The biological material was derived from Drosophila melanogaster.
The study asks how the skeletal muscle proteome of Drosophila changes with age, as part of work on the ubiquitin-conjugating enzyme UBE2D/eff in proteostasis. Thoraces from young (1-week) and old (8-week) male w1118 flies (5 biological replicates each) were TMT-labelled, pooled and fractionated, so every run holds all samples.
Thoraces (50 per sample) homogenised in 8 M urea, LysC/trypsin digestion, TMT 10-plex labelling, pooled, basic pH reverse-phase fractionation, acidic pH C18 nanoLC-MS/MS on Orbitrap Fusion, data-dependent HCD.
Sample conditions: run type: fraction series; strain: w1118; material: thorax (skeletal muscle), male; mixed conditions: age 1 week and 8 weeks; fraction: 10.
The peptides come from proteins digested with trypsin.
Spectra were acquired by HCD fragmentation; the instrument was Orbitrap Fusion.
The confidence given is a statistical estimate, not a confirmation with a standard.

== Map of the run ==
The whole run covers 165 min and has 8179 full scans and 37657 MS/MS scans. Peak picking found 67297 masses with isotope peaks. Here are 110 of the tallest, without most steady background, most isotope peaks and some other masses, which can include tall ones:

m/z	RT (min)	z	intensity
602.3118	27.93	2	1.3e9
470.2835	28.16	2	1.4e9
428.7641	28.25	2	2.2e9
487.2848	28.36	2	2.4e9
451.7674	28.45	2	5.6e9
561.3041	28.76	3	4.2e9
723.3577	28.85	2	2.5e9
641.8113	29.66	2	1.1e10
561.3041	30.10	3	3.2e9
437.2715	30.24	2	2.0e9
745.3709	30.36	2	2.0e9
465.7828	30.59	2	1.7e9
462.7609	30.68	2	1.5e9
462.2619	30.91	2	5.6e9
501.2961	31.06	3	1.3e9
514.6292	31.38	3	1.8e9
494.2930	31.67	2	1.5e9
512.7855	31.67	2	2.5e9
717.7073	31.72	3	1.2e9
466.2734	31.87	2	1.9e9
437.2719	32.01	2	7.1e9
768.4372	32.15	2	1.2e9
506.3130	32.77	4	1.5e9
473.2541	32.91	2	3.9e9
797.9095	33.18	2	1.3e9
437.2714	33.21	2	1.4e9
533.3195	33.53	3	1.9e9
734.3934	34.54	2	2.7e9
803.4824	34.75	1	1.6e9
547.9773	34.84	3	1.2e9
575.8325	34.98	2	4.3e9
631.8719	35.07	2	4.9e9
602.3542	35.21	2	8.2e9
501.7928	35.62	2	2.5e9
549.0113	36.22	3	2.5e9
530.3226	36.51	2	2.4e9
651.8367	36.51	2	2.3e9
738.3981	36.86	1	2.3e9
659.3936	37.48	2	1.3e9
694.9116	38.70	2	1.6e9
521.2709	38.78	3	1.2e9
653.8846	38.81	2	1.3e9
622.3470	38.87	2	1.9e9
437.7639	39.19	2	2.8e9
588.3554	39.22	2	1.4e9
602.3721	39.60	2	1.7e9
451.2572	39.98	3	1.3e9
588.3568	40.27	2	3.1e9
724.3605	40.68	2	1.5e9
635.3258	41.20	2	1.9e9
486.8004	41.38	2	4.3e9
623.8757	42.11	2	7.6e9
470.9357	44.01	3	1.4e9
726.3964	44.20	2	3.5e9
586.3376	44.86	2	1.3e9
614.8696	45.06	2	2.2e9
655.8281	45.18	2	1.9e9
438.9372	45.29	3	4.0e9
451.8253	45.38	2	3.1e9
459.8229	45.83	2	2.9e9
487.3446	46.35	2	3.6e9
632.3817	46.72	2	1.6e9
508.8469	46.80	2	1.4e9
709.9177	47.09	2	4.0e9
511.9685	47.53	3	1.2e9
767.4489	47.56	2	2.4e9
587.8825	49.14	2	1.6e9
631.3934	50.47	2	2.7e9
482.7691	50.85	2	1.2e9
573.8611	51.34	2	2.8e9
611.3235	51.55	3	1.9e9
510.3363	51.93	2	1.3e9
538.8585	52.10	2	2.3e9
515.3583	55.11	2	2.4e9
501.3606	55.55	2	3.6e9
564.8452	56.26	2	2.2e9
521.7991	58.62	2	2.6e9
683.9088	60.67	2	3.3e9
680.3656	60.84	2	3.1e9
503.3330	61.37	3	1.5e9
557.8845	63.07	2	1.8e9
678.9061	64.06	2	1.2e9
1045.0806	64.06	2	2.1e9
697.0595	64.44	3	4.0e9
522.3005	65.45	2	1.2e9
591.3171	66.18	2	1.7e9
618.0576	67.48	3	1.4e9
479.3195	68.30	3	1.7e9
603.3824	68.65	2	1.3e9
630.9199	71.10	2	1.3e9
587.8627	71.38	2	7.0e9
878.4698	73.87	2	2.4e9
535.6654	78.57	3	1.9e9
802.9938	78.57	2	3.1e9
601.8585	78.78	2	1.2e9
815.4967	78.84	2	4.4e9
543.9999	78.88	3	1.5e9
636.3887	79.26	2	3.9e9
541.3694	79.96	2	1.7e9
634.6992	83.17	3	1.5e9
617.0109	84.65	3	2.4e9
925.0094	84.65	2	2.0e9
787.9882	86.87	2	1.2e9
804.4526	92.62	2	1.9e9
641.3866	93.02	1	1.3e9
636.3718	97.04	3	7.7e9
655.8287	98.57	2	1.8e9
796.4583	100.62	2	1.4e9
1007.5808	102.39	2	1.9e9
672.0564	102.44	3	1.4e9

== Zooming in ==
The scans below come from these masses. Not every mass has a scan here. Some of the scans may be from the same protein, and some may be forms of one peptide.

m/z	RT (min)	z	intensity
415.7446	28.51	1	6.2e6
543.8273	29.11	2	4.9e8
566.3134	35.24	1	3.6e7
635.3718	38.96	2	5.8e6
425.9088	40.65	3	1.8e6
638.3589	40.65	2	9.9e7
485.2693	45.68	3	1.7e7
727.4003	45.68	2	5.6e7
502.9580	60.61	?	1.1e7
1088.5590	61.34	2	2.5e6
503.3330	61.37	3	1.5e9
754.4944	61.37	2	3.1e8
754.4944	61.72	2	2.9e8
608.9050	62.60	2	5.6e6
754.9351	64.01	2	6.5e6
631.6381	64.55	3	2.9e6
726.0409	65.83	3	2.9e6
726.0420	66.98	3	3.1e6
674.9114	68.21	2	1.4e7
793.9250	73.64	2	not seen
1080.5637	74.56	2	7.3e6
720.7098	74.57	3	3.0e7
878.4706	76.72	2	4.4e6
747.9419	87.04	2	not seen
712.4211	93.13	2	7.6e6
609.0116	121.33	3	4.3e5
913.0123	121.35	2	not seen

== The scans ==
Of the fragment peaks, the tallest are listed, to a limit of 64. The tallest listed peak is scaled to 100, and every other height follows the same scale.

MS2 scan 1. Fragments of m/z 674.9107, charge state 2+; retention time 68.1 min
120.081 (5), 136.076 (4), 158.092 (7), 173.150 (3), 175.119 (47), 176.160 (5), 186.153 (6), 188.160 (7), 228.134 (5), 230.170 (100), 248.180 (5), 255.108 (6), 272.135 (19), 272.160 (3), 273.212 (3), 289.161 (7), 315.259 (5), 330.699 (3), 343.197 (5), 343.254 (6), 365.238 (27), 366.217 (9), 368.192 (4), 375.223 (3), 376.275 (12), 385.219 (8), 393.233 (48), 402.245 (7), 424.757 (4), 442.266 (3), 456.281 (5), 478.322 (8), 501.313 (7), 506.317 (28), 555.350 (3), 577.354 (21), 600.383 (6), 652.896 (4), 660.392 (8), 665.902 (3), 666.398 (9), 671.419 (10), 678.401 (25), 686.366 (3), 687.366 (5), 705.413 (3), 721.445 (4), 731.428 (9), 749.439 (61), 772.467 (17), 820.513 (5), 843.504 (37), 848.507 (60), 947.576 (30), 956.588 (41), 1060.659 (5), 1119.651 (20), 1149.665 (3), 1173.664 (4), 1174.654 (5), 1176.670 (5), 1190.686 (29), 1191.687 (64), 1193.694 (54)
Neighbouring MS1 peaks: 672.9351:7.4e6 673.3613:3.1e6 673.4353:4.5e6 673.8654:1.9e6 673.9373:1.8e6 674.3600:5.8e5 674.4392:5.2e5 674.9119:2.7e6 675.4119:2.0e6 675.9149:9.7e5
Fragment ions: y1 175.12, y2 289.16, y3 402.25, y4 501.31, y5 600.38, y6 671.42, y7 772.47, y8 843.50, y9 956.59, b1 393.23, b2 506.32, b3 577.35, b4 678.40, b5 749.44, b6 848.51, b7 947.58, b8 1060.66, y1-17 158.09, y2-17 272.14, y3-17 385.22, b4-18 660.39, b5-18 731.43, a1 365.24, a2 478.32, a5 721.45, a6 820.51, precursor-18^2 665.90, precursor-17^2 666.40, int IN 228.13, int TAV 272.16, int ATAV 343.20, immonium Y 136.08, intact tag 230.17
Matches:
* [TMT6plex]-YLATAVVINR, 99%

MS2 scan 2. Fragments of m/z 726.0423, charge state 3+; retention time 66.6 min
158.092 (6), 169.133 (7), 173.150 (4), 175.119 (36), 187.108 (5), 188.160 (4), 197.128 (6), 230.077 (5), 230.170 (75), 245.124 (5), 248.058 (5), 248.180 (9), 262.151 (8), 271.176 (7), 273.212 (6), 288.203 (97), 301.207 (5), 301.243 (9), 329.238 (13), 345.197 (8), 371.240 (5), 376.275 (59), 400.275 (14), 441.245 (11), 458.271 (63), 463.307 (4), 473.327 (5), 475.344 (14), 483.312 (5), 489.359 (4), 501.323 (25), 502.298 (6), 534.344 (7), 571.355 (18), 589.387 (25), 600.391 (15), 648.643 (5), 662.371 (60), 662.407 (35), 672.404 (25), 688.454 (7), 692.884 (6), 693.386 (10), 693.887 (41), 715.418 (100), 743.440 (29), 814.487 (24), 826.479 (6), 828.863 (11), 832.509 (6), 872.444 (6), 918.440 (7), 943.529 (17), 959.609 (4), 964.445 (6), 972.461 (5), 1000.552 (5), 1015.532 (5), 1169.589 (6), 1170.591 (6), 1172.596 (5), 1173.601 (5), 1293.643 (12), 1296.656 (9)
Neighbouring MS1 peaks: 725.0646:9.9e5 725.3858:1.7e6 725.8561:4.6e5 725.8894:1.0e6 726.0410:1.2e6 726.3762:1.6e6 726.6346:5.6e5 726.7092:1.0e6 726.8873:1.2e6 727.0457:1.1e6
Fragment ions: y1 175.12, y2 262.15, y4 458.27, y5 571.36, y6 672.40, y7 743.44, b1 329.24, b2 400.28, b3 501.32, b4 600.39, b5 715.42, b6 814.49, b7 943.53, b8 1000.55, b10 1172.60, y1-17 158.09, y2-17 245.12, y4-17 441.25, y8-64 826.48, y12-64 1169.59, b3-18 483.31, a1 301.24, a3 473.33, int PV-28 169.13, int VS 187.11, int PV 197.13, int DN 230.08, intact tag 230.17, y12-64 M+1 1170.59, b10 M+1 1173.60
Matches:
* [TMT6plex]-VATVDVEGGDNM[Oxidation]ATLPVSR, 99%

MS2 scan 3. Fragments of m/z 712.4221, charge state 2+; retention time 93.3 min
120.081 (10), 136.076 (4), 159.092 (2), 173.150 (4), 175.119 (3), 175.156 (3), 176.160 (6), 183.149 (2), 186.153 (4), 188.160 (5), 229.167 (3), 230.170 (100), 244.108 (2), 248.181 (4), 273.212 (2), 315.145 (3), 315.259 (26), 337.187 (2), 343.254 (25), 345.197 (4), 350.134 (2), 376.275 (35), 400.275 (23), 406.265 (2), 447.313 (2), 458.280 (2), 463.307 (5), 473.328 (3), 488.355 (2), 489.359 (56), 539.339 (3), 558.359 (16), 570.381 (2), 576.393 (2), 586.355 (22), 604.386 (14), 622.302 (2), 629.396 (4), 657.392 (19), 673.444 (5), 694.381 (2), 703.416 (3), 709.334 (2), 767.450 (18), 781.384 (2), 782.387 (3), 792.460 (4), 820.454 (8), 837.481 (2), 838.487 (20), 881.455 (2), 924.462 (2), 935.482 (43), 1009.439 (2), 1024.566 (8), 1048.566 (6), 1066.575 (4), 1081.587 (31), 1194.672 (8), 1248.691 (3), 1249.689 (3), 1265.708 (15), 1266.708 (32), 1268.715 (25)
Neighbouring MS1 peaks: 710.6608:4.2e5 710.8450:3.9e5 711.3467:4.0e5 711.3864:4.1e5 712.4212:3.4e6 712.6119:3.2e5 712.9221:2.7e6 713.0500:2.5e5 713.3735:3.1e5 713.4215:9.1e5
Fragment ions: y1 376.28, y2 489.36, y3 604.39, y4 767.45, y5 838.49, y6 1024.57, y7 1081.59, b1 343.25, b2 400.28, b3 586.36, b4 657.39, b5 820.45, b6 935.48, b7 1048.57, a1 315.26, a3 558.36, a4 629.40, a5 792.46, precursor-18^2 703.42, int GW 244.11, int GWA 315.15, int AYD 350.13, immonium Y 136.08, immonium W 159.09, intact tag 230.17
Matches:
* [TMT6plex]-IGWAYDLK[TMT6plex], 75%
* [TMT6plex]-LGWAYDLK[TMT6plex], 25%

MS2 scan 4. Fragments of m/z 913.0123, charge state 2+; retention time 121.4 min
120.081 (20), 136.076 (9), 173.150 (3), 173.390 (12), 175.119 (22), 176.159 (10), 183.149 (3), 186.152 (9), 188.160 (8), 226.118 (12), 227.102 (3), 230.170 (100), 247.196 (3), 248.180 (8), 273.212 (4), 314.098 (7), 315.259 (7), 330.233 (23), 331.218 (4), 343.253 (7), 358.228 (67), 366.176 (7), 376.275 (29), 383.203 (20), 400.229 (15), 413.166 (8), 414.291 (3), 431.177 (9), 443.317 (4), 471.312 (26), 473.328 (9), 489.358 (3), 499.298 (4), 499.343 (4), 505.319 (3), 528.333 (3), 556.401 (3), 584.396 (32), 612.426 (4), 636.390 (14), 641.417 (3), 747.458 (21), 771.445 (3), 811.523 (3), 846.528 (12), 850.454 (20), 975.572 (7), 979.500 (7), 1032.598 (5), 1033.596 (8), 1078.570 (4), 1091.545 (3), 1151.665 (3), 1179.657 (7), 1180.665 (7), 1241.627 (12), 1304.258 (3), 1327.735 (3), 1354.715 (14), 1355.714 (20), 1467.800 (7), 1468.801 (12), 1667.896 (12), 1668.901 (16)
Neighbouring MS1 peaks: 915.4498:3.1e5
Fragment ions: y1 175.12, y3 400.23, y4 499.30, y7 850.45, y8 979.50, y9 1078.57, y10 1241.63, y11 1354.72, y12 1467.80, b1 358.23, b2 471.31, b3 584.40, b4 747.46, b5 846.53, b6 975.57, b7 1032.60, b8 1179.66, y3-17 383.20, a1 330.23, a2 443.32, a3 556.40, a8 1151.67, int PQ 226.12, immonium F 120.08, immonium Y 136.08, intact tag 230.17, b8 M+1 1180.67, y11 M+1 1355.71, y12 M+1 1468.80
Matches:
* [TMT6plex]-QILYVEGFFVPQR, 99%

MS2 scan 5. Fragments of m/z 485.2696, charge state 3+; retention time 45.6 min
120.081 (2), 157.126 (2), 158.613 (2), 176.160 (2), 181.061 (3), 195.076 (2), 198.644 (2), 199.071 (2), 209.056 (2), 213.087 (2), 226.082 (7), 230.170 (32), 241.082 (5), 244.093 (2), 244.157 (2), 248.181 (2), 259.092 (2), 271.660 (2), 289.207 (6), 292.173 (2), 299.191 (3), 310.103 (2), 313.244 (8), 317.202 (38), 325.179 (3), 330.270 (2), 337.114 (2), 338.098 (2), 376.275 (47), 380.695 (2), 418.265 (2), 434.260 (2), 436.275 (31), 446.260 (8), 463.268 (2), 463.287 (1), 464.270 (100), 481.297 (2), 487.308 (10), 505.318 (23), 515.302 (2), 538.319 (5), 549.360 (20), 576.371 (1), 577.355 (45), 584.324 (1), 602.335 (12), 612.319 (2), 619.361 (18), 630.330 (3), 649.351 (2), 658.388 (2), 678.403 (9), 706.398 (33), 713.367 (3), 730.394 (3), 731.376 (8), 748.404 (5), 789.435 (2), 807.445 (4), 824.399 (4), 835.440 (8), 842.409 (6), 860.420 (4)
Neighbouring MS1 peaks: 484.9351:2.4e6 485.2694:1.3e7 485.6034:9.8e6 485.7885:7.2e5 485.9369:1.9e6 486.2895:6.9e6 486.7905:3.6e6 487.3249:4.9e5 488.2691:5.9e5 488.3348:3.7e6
Fragment ions: y1 376.28, y2 505.32, y3 619.36, y4 748.40, b1 317.20, b2 464.27, b3 577.36, b4 706.40, b5 835.44, y2-18 487.31, y2-18^2 244.16, y3-17 602.34, y4-18 730.39, y4-17 731.38, y5-17 860.42, b2-18 446.26, a1 289.21, a2 436.28, a3 549.36, a4 678.40, a5 807.45, int EN-18 226.08, int EE-18 241.08, int EN 244.09, int EE 259.09, immonium F 120.08, intact tag 230.17
Matches:
* [TMT6plex]-SFIEENEK[TMT6plex], 99%

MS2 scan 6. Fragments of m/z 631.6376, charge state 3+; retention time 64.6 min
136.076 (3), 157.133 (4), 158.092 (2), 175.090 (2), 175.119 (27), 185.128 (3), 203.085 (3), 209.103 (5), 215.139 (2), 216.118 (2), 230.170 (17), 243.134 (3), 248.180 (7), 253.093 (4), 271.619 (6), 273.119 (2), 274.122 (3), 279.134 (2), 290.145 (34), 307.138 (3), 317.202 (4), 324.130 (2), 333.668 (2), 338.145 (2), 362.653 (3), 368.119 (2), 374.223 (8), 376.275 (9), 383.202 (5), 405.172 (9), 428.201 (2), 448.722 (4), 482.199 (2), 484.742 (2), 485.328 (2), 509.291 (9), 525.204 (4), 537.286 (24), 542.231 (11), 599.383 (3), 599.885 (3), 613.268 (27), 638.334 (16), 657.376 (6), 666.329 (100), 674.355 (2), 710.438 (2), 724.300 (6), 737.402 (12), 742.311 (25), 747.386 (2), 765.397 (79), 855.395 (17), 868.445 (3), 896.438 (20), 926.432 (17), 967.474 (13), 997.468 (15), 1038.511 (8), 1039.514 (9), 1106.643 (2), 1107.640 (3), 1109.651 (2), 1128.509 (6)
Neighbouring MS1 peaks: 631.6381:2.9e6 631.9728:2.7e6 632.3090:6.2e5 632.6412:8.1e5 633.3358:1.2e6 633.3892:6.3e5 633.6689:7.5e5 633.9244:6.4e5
Fragment ions: y1 175.12, y2 290.15, y3 405.17, y4 542.23, y4^2 271.62, y5 613.27, y5^2 307.14, y6 742.31, y7 855.40, y7^2 428.20, y8 926.43, y9 997.47, y10 1128.51, b1 317.20, b2 374.22, b3 537.29, b4 666.33, b5 765.40, b6 896.44, b7 967.47, b8 1038.51, y1-17 158.09, y2-17 273.12, y4-17 525.20, y6-18 724.30, y6-18^2 362.65, b5-18 747.39, a3 509.29, a4 638.33, a5 737.40, a6 868.45, int AL-28 157.13, int MA-28 175.09, int AL 185.13, int MA 203.09, int AH 209.10, int LE-28 215.14, int LE 243.13, int HD 253.09, int MAA 274.12, int AHD 324.13, int EAH 338.15, int HDD 368.12, immonium Y 136.08, intact tag 230.17, b8 M+1 1039.51
Matches:
* [TMT6plex]-SGYEVMAALEAHDDR, 99%

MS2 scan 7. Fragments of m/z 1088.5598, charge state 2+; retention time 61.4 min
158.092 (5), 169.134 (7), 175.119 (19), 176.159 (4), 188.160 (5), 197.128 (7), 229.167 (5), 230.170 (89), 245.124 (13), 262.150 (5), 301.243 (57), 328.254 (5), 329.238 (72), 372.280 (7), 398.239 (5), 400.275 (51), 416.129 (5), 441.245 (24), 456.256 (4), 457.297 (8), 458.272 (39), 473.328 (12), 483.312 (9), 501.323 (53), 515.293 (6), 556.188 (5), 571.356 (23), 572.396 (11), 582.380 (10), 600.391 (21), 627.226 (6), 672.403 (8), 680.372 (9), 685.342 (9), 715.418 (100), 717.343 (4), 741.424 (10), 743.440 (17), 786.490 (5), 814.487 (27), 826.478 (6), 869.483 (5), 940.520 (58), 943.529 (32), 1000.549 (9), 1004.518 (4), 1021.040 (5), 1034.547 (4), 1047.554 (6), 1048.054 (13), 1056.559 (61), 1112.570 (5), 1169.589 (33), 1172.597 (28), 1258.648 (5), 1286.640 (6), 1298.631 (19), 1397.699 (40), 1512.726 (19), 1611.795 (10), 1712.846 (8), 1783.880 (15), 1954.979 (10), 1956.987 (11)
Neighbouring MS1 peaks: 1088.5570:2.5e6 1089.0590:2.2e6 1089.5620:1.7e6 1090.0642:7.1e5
Same neutral mass as scan 2, at another charge, but 5 min earlier. The peaks in common include scan 2's b8, b10, y1, y2, y4, y5, y6 and y7.
Fragment ions: y1 175.12, y2 262.15, y4 458.27, y5 571.36, y6 672.40, y7 743.44, y9 1004.52, b1 329.24, b2 400.28, b3 501.32, b4 600.39, b5 715.42, b6 814.49, b7 943.53, b8 1000.55, b10 1172.60, b11 1286.64, y1-17 158.09, y2-17 245.12, y4-17 441.25, y8-64 826.48, y9-64 940.52, y11-64 1112.57, y12-64 1169.59, y13-64 1298.63, y14-64 1397.70, y15-64 1512.73, y16-64 1611.80, y17-64 1712.85, y18-64 1783.88, b3-18 483.31, b4-18 582.38, a1 301.24, a2 372.28, a3 473.33, a4 572.40, a6 786.49, a11 1258.65, precursor-64^2 1056.56, int PV-28 169.13, int PV 197.13, intact tag 230.17
Matches:
* [TMT6plex]-VATVDVEGGDNM[Oxidation]ATLPVSR, 99%

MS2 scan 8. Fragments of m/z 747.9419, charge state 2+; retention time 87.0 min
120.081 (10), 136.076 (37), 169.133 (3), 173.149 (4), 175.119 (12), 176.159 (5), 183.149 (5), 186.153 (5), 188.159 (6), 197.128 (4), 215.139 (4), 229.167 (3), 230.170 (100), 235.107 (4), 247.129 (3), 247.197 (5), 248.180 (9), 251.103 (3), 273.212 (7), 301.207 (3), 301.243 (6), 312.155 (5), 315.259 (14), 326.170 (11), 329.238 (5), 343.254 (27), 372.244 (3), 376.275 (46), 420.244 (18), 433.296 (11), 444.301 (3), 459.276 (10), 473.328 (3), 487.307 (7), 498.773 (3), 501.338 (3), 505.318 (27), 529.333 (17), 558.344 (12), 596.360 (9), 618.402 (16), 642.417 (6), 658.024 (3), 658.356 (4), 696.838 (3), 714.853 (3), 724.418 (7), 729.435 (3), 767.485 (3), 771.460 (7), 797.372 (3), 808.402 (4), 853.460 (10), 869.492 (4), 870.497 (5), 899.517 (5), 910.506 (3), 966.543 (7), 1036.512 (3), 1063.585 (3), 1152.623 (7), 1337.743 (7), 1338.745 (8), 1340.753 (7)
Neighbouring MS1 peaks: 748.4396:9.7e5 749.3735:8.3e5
Fragment ions: y1 376.28, y2 433.30, y3 596.36, y4 724.42, y5 853.46, y6 966.54, y7 1152.62, b1 343.25, b2 529.33, b3 642.42, b4 771.46, b5 899.52, a1 315.26, a2 501.34, immonium Y 136.08, intact tag 230.17
Matches:
* [TMT6plex]-LWIEQYGK[TMT6plex], 99%

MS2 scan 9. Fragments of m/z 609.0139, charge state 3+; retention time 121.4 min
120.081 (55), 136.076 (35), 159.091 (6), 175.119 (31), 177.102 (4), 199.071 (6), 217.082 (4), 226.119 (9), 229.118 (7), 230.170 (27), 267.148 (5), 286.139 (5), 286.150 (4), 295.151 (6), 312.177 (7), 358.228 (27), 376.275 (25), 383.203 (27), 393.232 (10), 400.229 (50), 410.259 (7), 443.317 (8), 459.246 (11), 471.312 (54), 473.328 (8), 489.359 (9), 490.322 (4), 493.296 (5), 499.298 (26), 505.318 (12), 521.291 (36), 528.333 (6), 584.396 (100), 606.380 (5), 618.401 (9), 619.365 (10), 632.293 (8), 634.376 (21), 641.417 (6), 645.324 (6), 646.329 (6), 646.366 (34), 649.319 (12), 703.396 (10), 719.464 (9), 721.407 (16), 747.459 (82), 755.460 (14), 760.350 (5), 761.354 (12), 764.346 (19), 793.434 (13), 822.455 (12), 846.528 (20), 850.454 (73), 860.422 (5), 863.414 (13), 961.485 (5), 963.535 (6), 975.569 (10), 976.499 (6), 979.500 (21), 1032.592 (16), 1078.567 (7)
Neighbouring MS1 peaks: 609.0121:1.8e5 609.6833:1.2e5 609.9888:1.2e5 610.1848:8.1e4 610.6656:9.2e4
The same neutral mass as scan 4, in a different charge state and at about the same time. The peaks in common include that scan's b6, b7, y1, y3, y4, y7, y8 and y9.
Fragment ions: y1 175.12, y3 400.23, y4 499.30, y5 646.37, y6 793.43, y7 850.45, y8 979.50, y9 1078.57, b1 358.23, b2 471.31, b3 584.40, b4 747.46, b5 846.53, b6 975.57, b7 1032.59, y2-17 286.15, y3-17 383.20, y8-18 961.49, a2 443.32, a4 719.46, int PQ 226.12, int VE 229.12, int VEG 286.14, immonium F 120.08, immonium Y 136.08, intact tag 230.17
Matches:
* [TMT6plex]-QILYVEGFFVPQR, 99%
Probably mixed in: [TMT6plex]-YQLSELVDWFHR/3 at m/z 607.99, with y2 312.18, y3 459.25, b2 521.29, b3 634.38, y4 645.32, b4 721.41, y5 760.35, b6 963.54

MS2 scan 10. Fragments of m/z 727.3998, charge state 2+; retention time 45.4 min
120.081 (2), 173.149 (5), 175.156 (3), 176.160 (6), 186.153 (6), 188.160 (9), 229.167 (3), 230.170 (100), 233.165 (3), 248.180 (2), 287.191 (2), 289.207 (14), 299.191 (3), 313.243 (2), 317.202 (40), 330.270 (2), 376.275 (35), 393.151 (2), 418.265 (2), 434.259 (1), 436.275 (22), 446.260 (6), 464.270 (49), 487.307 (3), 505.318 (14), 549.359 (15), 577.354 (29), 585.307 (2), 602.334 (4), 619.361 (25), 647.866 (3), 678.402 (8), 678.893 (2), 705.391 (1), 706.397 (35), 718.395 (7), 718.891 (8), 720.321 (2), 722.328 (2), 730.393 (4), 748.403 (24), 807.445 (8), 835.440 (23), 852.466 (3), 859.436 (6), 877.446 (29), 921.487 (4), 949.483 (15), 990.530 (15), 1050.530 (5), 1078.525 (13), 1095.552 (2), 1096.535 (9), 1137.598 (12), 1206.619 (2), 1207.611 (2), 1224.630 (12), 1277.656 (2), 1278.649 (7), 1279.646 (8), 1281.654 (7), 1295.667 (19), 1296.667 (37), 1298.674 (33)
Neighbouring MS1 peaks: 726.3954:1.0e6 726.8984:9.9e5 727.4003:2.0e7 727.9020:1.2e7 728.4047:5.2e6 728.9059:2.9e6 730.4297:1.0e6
Same neutral mass as scan 5, in a different charge state and at about the same time. The peaks in common include that scan's b2, b3, b4, b5, y1, y2, y3 and y4.
Fragment ions: y1 376.28, y2 505.32, y3 619.36, y4 748.40, y5 877.45, y6 990.53, y7 1137.60, b1 317.20, b2 464.27, b3 577.35, b4 706.40, b5 835.44, b6 949.48, b7 1078.53, y2-18 487.31, y3-17 602.33, y4-18 730.39, y5-18 859.44, b2-18 446.26, a1 289.21, a2 436.28, a3 549.36, a4 678.40, a5 807.45, a6 921.49, a7 1050.53, precursor-18^2 718.40, precursor-17^2 718.89, immonium F 120.08, intact tag 230.17
Matches:
* [TMT6plex]-SFIEENEK[TMT6plex], 99%

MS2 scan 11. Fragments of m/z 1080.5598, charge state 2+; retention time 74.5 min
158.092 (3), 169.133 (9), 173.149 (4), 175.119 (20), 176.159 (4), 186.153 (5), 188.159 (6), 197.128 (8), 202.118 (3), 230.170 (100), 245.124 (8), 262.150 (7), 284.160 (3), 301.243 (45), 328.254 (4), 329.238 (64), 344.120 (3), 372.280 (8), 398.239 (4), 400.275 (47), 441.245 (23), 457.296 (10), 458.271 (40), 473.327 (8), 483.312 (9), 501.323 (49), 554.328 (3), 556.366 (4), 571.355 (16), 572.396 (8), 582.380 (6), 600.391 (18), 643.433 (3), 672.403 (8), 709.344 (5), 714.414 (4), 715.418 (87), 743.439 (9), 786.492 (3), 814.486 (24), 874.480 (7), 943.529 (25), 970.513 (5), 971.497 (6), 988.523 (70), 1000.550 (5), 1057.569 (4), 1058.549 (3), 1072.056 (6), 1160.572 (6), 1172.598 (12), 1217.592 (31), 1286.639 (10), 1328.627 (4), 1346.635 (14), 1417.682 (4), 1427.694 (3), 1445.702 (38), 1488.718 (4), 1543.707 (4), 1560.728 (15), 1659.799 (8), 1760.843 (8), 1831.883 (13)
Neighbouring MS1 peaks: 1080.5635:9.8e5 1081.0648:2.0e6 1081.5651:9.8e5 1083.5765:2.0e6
Relative to scan 7, the neutral mass is about 16.00 Da lighter. Shared peaks include that scan's b10, b11, y1, y2, y4, y5, y6 and y7. Shifted by that mass: scan 7's y9 to 988.52.
Fragment ions: y1 175.12, y2 262.15, y4 458.27, y5 571.36, y6 672.40, y7 743.44, y8 874.48, y9 988.52, y11 1160.57, y12 1217.59, y13 1346.64, y14 1445.70, y15 1560.73, y16 1659.80, y17 1760.84, y18 1831.88, b1 329.24, b2 400.28, b3 501.32, b4 600.39, b5 715.42, b6 814.49, b7 943.53, b8 1000.55, b9 1057.57, b10 1172.60, b11 1286.64, b12 1417.68, b13 1488.72, y1-17 158.09, y2-17 245.12, y4-17 441.25, y5-17 554.33, y9-18 970.51, y9-17 971.50, y13-18 1328.63, y14-18 1427.69, y15-17 1543.71, b3-18 483.31, b4-18 582.38, a1 301.24, a2 372.28, a3 473.33, a4 572.40, a6 786.49, precursor-17^2 1072.06, int PV-28 169.13, int PV 197.13, int PVS 284.16, int GGDN 344.12, intact tag 230.17
Matches:
* [TMT6plex]-VATVDVEGGDNMATLPVSR, 99%

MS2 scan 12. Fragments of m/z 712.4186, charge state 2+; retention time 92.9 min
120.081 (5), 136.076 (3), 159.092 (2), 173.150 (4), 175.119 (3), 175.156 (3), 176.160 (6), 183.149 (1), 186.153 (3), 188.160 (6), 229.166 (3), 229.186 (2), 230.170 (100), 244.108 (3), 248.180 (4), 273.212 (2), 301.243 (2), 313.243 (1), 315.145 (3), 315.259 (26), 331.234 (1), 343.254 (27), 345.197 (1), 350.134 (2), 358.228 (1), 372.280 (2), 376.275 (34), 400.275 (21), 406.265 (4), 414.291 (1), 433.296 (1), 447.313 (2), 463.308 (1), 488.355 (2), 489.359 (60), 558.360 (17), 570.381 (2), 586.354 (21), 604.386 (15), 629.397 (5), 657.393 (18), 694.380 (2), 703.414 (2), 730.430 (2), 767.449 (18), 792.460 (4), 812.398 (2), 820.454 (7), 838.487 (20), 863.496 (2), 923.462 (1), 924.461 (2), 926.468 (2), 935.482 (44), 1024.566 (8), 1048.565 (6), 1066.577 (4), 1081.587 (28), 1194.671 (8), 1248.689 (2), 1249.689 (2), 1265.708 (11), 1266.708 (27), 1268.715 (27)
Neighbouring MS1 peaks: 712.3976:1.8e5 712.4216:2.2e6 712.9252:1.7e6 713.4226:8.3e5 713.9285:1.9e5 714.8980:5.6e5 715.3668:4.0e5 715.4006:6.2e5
Fragment ions: y1 376.28, y2 489.36, y3 604.39, y4 767.45, y5 838.49, y6 1024.57, y7 1081.59, b1 343.25, b2 400.28, b3 586.35, b4 657.39, b5 820.45, b6 935.48, b7 1048.57, a1 315.26, a2 372.28, a3 558.36, a4 629.40, a5 792.46, precursor-18^2 703.41, int GW 244.11, int GWA 315.15, int AYD 350.13, immonium Y 136.08, immonium W 159.09, intact tag 230.17
Matches:
* [TMT6plex]-IGWAYDLK[TMT6plex], 75%
* [TMT6plex]-LGWAYDLK[TMT6plex], 25%

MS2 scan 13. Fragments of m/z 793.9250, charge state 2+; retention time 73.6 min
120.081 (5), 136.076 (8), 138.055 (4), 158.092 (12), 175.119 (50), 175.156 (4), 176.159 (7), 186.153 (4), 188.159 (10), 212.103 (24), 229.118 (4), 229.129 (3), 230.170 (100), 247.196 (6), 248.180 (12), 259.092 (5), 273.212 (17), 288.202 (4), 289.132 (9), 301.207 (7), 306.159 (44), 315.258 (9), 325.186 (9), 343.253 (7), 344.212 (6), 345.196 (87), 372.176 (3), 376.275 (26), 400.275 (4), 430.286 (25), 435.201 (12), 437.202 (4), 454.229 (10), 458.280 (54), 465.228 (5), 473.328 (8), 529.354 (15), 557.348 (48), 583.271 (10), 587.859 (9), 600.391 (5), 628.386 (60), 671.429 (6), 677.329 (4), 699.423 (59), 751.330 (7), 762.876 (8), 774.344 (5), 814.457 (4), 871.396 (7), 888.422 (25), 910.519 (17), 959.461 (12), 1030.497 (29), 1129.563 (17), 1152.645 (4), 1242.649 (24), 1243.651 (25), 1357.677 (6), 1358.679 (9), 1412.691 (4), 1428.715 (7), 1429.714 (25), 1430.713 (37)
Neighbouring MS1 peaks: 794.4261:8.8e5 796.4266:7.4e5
Fragment ions: y1 175.12, y2 306.16, y3 435.20, y5 677.33, y7 888.42, y8 959.46, y9 1030.50, y10 1129.56, y11 1242.65, b1 345.20, b2 458.28, b3 557.35, b4 628.39, b5 699.42, b7 910.52, b9 1152.65, y1-17 158.09, y2-17 289.13, y6-17 774.34, y7-17 871.40, a2 430.29, a3 529.35, a4 600.39, a5 671.43, int PN 212.10, int EE 259.09, int PNL 325.19, int LEE 372.18, int PNLE 454.23, int PNLEE 583.27, intact tag 230.17, y11 M+1 1243.65
Matches:
* [TMT6plex]-DLVAAPNLEEMR, 99%

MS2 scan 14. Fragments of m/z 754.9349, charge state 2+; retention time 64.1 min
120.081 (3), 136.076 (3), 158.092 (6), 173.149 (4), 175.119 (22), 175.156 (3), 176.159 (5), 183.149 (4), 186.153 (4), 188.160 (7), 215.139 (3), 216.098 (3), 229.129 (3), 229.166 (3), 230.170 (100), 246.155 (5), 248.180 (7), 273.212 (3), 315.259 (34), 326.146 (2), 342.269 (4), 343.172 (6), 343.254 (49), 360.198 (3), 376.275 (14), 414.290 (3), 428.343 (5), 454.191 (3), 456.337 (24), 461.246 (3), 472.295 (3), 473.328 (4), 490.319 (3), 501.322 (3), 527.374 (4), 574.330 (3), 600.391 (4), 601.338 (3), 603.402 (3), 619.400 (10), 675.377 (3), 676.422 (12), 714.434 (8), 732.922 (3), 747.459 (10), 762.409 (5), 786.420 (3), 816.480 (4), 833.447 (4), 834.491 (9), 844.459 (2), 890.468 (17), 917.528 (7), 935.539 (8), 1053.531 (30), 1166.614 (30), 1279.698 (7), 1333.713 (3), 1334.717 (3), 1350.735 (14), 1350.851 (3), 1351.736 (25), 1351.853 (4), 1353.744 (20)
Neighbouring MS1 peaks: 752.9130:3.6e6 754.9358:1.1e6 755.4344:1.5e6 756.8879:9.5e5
Fragment ions: y1 175.12, y2 246.16, y3 360.20, y4 461.25, y5 574.33, y6 675.38, y7 762.41, y8 833.45, y9 890.47, y10 1053.53, y11 1166.61, b1 343.25, b2 456.34, b3 619.40, b4 676.42, b5 747.46, b6 834.49, b7 935.54, y1-17 158.09, y2-17 229.13, y3-17 343.17, b6-18 816.48, b7-18 917.53, a1 315.26, a2 428.34, int TL 215.14, int TN 216.10, immonium Y 136.08, intact tag 230.17
Matches:
* [TMT6plex]-IIYGASTLTNAR, 99%

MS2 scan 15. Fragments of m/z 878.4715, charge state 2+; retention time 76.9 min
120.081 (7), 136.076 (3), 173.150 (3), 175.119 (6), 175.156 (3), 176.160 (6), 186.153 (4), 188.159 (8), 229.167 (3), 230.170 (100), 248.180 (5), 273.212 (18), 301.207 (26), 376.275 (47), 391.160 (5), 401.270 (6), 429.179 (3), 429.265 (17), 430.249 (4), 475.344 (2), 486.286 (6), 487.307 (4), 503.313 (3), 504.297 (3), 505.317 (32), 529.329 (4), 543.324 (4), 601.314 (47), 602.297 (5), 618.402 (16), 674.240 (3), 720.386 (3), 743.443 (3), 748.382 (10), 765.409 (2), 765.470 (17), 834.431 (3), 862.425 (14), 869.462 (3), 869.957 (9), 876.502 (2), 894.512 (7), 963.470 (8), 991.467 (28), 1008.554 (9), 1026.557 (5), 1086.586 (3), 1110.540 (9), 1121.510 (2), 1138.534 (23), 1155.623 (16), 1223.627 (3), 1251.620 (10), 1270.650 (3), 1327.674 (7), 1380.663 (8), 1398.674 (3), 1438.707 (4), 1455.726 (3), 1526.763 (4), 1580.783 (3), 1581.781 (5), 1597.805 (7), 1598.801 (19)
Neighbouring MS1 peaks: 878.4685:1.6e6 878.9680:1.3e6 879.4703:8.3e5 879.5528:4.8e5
Fragment ions: y1 376.28, y2 505.32, y3 618.40, y4 765.47, y5 894.51, y6 1008.55, y7 1155.62, y8 1270.65, y9 1327.67, y10 1455.73, b1 301.21, b2 429.27, b3 486.29, b4 601.31, b5 748.38, b6 862.43, b7 991.47, b8 1138.53, b9 1251.62, b10 1380.66, y2-18 487.31, y5-18 876.50, y10-17 1438.71, b8-17 1121.51, a1 273.21, a2 401.27, a5 720.39, a6 834.43, a7 963.47, a8 1110.54, a9 1223.63, precursor-18^2 869.46, precursor-17^2 869.96, int FNE 391.16, immonium F 120.08, intact tag 230.17
Matches:
* [TMT6plex]-AQGDFNEFIEK[TMT6plex], 99%

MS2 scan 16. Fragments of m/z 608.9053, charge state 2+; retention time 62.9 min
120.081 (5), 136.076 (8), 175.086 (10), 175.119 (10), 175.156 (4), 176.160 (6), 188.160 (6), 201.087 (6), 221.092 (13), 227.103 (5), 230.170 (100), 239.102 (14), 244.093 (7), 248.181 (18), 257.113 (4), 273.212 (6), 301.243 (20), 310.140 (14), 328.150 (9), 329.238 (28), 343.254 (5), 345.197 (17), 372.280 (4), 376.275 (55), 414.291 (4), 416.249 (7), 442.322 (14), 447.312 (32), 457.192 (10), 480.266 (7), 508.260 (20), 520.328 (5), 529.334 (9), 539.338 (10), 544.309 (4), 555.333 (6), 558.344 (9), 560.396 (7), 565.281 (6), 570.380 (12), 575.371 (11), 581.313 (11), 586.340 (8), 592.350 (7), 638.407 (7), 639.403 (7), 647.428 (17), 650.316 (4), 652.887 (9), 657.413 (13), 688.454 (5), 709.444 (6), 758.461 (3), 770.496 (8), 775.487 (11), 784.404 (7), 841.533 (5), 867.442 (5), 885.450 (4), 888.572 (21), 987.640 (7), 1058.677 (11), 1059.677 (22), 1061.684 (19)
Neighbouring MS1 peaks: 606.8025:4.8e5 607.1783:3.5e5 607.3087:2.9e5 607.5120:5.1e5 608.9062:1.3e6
Fragment ions: y1 376.28, y2 447.31, y3 560.40, y4 647.43, y5 775.49, y6 888.57, b1 329.24, b2 442.32, b3 570.38, b4 657.41, b5 770.50, b6 841.53, y5-17 758.46, b4-18 639.40, a1 301.24, intact tag 230.17
Matches:
* [TMT6plex]-VLQSIAK[TMT6plex], 99%

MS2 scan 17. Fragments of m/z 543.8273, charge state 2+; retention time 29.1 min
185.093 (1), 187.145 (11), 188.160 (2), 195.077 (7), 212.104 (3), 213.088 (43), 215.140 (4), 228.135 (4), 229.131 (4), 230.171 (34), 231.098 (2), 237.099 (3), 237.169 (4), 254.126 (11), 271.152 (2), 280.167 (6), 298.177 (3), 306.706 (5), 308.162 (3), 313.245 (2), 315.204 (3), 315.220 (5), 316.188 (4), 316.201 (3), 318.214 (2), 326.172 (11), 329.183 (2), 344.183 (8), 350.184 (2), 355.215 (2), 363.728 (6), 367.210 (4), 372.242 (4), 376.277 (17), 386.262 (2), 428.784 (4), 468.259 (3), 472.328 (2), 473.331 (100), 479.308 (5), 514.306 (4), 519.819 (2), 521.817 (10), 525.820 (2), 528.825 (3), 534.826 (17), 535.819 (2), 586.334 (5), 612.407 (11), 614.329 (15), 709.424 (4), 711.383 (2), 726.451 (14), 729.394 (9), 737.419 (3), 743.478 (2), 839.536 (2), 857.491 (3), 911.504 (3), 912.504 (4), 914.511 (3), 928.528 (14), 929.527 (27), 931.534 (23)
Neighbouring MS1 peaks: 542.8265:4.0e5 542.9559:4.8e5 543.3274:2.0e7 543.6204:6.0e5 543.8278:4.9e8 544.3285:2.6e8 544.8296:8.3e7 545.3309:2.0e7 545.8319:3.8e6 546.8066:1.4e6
Fragment ions: y1 376.28, y2 473.33, y4 743.48, y4^2 372.24, y5^2 428.78, y6^2 479.31, b2 231.10, b3 344.18, b5 614.33, b6 711.38, y3-17 612.41, y4-17 726.45, y4-17^2 363.73, y5-17 839.54, b2-18 213.09, b3-18 326.17, a3 316.19, a5 586.33, precursor-18^2 534.83, int TL-28 187.15, int TL 215.14, int LN 228.14, int NR 271.15, int TLN 329.18, intact tag 230.17
Matches:
* [Acetyl]-STLNRPK[TMT6plex], 99%

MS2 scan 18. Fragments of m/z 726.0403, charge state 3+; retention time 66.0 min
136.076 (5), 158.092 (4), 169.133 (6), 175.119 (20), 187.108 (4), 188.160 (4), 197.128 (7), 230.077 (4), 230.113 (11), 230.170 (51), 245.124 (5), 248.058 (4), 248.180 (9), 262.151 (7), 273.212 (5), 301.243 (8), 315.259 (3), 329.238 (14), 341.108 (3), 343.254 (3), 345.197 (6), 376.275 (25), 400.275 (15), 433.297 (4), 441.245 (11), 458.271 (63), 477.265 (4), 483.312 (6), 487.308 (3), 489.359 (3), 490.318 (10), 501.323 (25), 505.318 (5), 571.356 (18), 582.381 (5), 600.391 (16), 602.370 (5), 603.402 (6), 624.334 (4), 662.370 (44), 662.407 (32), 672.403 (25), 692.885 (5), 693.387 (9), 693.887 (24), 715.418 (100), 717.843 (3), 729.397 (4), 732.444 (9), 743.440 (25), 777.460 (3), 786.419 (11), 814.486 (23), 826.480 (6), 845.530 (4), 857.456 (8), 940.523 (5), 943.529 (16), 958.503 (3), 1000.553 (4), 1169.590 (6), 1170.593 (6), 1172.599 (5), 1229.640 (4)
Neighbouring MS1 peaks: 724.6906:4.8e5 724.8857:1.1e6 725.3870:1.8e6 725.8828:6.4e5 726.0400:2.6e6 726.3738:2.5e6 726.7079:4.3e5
Same neutral mass as scan 7, at another charge, but 5 min later. The peaks in common include that scan's b8, b10, y1, y2, y4, y5, y6 and y7.
Fragment ions: y1 175.12, y2 262.15, y4 458.27, y5 571.36, y6 672.40, y7 743.44, b1 329.24, b2 400.28, b3 501.32, b4 600.39, b5 715.42, b6 814.49, b7 943.53, b8 1000.55, b10 1172.60, y1-17 158.09, y2-17 245.12, y4-17 441.25, y8-64 826.48, y9-64 940.52, y12-64 1169.59, b3-18 483.31, b4-18 582.38, a1 301.24, int PV-28 169.13, int VS 187.11, int PV 197.13, int DN 230.08, intact tag 230.17, y12-64 M+1 1170.59
Matches:
* [TMT6plex]-VATVDVEGGDNM[Oxidation]ATLPVSR, 99%

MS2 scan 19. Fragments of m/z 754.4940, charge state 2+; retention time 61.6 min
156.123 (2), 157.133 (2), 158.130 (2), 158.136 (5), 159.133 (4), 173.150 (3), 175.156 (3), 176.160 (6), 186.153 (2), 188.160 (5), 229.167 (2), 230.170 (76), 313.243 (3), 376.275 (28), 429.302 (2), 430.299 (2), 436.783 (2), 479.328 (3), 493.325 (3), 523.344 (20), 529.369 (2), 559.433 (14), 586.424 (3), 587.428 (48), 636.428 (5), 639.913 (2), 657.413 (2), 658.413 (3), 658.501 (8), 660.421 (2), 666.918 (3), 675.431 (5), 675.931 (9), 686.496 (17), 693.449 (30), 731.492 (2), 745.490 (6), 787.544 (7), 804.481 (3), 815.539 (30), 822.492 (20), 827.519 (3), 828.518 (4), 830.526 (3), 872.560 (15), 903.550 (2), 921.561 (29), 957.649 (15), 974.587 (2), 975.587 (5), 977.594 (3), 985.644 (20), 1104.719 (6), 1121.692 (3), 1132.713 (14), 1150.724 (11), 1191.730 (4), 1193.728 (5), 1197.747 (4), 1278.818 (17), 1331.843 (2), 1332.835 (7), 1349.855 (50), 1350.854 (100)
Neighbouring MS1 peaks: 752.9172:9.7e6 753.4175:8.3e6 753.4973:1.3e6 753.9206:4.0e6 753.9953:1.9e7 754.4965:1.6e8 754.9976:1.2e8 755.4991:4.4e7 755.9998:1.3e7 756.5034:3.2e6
Fragment ions: y1 376.28, y2 523.34, y3 636.43, y4 693.45, y5 822.49, y6 921.56, b1 587.43, b2 686.50, b3 815.54, b4 872.56, b4^2 436.78, b5 985.64, b5^2 493.33, b6 1132.71, y5-18 804.48, y6-18 903.55, a1 559.43, a2 658.50, a3 787.54, a5 957.65, a6 1104.72, precursor-18^2 745.49, intact tag 230.17
Matches:
* [TMT6plex]-K[TMT6plex]VEGLFK[TMT6plex], 99%

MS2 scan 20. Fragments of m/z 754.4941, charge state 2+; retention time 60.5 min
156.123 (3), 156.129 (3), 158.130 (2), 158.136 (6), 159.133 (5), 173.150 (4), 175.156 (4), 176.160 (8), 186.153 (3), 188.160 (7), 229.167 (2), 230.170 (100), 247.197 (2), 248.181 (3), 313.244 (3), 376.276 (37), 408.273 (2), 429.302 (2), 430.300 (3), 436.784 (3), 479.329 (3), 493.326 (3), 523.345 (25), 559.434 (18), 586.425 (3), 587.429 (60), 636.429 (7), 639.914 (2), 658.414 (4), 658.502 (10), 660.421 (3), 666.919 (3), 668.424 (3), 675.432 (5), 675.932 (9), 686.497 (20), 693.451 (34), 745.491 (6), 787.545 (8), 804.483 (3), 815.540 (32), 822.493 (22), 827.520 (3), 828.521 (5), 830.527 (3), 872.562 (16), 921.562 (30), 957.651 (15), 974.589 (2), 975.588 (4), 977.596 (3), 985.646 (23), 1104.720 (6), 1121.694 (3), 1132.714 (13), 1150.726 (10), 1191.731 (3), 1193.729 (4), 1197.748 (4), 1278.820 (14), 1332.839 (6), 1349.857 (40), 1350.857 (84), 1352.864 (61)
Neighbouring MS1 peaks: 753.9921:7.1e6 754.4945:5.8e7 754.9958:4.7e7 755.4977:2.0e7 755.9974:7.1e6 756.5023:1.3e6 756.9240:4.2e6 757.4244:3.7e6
The same precursor as scan 19. Shared peaks include that scan's b5^2, b6, y1, y2, y3, y4, y5 and y6.
Fragment ions: y1 376.28, y2 523.35, y3 636.43, y4 693.45, y5 822.49, y6 921.56, b1 587.43, b2 686.50, b3 815.54, b4 872.56, b4^2 436.78, b5 985.65, b5^2 493.33, b6 1132.71, y5-18 804.48, a1 559.43, a2 658.50, a3 787.55, a5 957.65, a6 1104.72, precursor-18^2 745.49, intact tag 230.17
Matches:
* [TMT6plex]-K[TMT6plex]VEGLFK[TMT6plex], 99%

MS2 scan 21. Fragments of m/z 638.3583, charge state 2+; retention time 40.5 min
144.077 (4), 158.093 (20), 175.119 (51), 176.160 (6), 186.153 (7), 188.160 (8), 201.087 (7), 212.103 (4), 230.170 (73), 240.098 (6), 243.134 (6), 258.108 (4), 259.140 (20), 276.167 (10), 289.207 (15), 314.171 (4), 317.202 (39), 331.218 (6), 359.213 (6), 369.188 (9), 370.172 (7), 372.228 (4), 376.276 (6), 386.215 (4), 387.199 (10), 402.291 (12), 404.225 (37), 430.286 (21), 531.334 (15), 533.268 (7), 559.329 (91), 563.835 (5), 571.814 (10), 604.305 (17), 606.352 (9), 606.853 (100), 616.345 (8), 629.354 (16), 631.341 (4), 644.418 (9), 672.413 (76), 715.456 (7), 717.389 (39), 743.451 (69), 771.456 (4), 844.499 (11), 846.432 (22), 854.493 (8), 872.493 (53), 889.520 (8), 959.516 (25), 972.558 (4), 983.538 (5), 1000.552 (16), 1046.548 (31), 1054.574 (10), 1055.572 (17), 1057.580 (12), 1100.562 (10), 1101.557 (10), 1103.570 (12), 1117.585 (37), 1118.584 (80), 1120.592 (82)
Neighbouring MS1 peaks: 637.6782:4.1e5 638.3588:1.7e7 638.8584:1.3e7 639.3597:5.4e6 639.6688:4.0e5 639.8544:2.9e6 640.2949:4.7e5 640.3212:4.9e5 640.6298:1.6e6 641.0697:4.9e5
Fragment ions: y1 175.12, y2 276.17, y3 404.23, y4 533.27, y5 604.31, y6 717.39, y7 846.43, y8 959.52, b1 317.20, b2 430.29, b3 559.33, b4 672.41, b5 743.45, b6 872.49, b7 1000.55, y1-17 158.09, y2-17 259.14, y3-18 386.22, y3-17 387.20, a1 289.21, a2 402.29, a3 531.33, a4 644.42, a5 715.46, a6 844.50, a7 972.56, precursor-18^2 629.35, int AE 201.09, int EQ-18 240.10, int LE 243.13, int EQ 258.11, int ELA 314.17, intact tag 230.17
Matches:
* [TMT6plex]-SLELAEQTR, 99%

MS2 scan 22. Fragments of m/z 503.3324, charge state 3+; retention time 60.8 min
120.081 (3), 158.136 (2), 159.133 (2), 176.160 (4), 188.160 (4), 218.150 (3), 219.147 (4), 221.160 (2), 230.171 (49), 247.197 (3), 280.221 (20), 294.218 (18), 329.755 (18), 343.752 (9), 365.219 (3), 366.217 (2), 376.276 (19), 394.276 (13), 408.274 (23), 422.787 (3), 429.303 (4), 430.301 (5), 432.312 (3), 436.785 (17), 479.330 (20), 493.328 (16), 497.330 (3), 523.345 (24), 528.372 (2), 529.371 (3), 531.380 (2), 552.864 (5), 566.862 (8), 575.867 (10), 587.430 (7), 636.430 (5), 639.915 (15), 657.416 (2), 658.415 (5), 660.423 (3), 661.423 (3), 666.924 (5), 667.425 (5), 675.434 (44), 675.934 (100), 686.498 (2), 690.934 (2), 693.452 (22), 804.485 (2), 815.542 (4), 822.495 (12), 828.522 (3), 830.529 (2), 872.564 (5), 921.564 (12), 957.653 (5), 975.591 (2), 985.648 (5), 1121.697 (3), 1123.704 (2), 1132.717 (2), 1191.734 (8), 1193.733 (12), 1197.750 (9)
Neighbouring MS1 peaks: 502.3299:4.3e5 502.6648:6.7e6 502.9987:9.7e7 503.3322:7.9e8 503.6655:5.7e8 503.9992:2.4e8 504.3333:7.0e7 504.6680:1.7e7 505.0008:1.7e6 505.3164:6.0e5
Same neutral mass as scan 20, in a different charge state and at about the same time. Shared peaks include that scan's b5^2, b6, y1, y2, y3, y4, y5 and y6.
Fragment ions: y1 376.28, y2 523.35, y3 636.43, y4 693.45, y5 822.50, y6 921.56, b1 587.43, b1^2 294.22, b2 686.50, b2^2 343.75, b3 815.54, b3^2 408.27, b4 872.56, b4^2 436.79, b5 985.65, b5^2 493.33, b6 1132.72, b6^2 566.86, y5-18 804.49, a5 957.65, precursor-18^3 497.33, immonium F 120.08, intact tag 230.17
Matches:
* [TMT6plex]-K[TMT6plex]VEGLFK[TMT6plex], 99%

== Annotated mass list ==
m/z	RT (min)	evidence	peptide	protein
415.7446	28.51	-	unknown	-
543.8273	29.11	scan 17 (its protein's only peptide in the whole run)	[Acetyl]-STLNRPK[TMT6plex]	parvin (rests on one peptide)
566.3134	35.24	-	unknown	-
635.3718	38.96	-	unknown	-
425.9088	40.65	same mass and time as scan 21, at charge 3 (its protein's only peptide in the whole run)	[TMT6plex]-SLELAEQTR	SerRS (rests on one peptide)
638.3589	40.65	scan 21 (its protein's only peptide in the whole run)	[TMT6plex]-SLELAEQTR	SerRS (rests on one peptide)
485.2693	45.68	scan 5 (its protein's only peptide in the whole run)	[TMT6plex]-SFIEENEK[TMT6plex]	Ggamma30A (rests on one peptide)
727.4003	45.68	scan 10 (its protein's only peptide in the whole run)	[TMT6plex]-SFIEENEK[TMT6plex]	Ggamma30A (rests on one peptide)
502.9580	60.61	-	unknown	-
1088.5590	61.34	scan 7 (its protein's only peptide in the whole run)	[TMT6plex]-VATVDVEGGDNM[Oxidation]ATLPVSR	OtopLa (rests on one peptide)
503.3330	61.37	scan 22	[TMT6plex]-K[TMT6plex]VEGLFK[TMT6plex]	Nplp2
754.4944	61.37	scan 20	[TMT6plex]-K[TMT6plex]VEGLFK[TMT6plex]	Nplp2
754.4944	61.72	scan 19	[TMT6plex]-K[TMT6plex]VEGLFK[TMT6plex]	Nplp2
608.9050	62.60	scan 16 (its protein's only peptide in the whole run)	[TMT6plex]-VLQSIAK[TMT6plex]	EG:8D8.3 (rests on one peptide)
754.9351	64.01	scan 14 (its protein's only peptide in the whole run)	[TMT6plex]-IIYGASTLTNAR	Slh (rests on one peptide)
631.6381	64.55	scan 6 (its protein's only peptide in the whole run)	[TMT6plex]-SGYEVMAALEAHDDR	CG32486 (rests on one peptide)
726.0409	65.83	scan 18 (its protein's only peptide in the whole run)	[TMT6plex]-VATVDVEGGDNM[Oxidation]ATLPVSR	OtopLa (rests on one peptide)
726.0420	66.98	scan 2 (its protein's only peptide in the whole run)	[TMT6plex]-VATVDVEGGDNM[Oxidation]ATLPVSR	OtopLa (rests on one peptide)
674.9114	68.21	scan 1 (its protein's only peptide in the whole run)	[TMT6plex]-YLATAVVINR	eIF3e (rests on one peptide)
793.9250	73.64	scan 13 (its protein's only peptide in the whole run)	[TMT6plex]-DLVAAPNLEEMR	IRSp53 (rests on one peptide)
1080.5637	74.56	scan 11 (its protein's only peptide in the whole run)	[TMT6plex]-VATVDVEGGDNMATLPVSR	OtopLa (rests on one peptide)
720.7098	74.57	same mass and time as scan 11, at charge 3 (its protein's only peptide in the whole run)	[TMT6plex]-VATVDVEGGDNMATLPVSR	OtopLa (rests on one peptide)
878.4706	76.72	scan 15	[TMT6plex]-AQGDFNEFIEK[TMT6plex]	Nplp2
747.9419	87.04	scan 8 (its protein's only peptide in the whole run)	[TMT6plex]-LWIEQYGK[TMT6plex]	Oxysterol-binding protein (A0A0B4LGH8) (rests on one peptide)
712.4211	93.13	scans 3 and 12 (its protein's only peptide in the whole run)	[TMT6plex]-IGWAYDLK[TMT6plex] (I or L uncertain)	Desat1 (rests on one peptide)
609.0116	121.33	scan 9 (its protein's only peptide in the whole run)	[TMT6plex]-QILYVEGFFVPQR	Adk3 (rests on one peptide)
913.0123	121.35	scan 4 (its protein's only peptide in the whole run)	[TMT6plex]-QILYVEGFFVPQR	Adk3 (rests on one peptide)

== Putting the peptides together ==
- Scans 15, 19, 20 and 22: 2 peptides of Neuropeptide-like 2 (Nplp2, Q9VU58). These scans cover residues 37-47 and 55-61 of its 86 residues.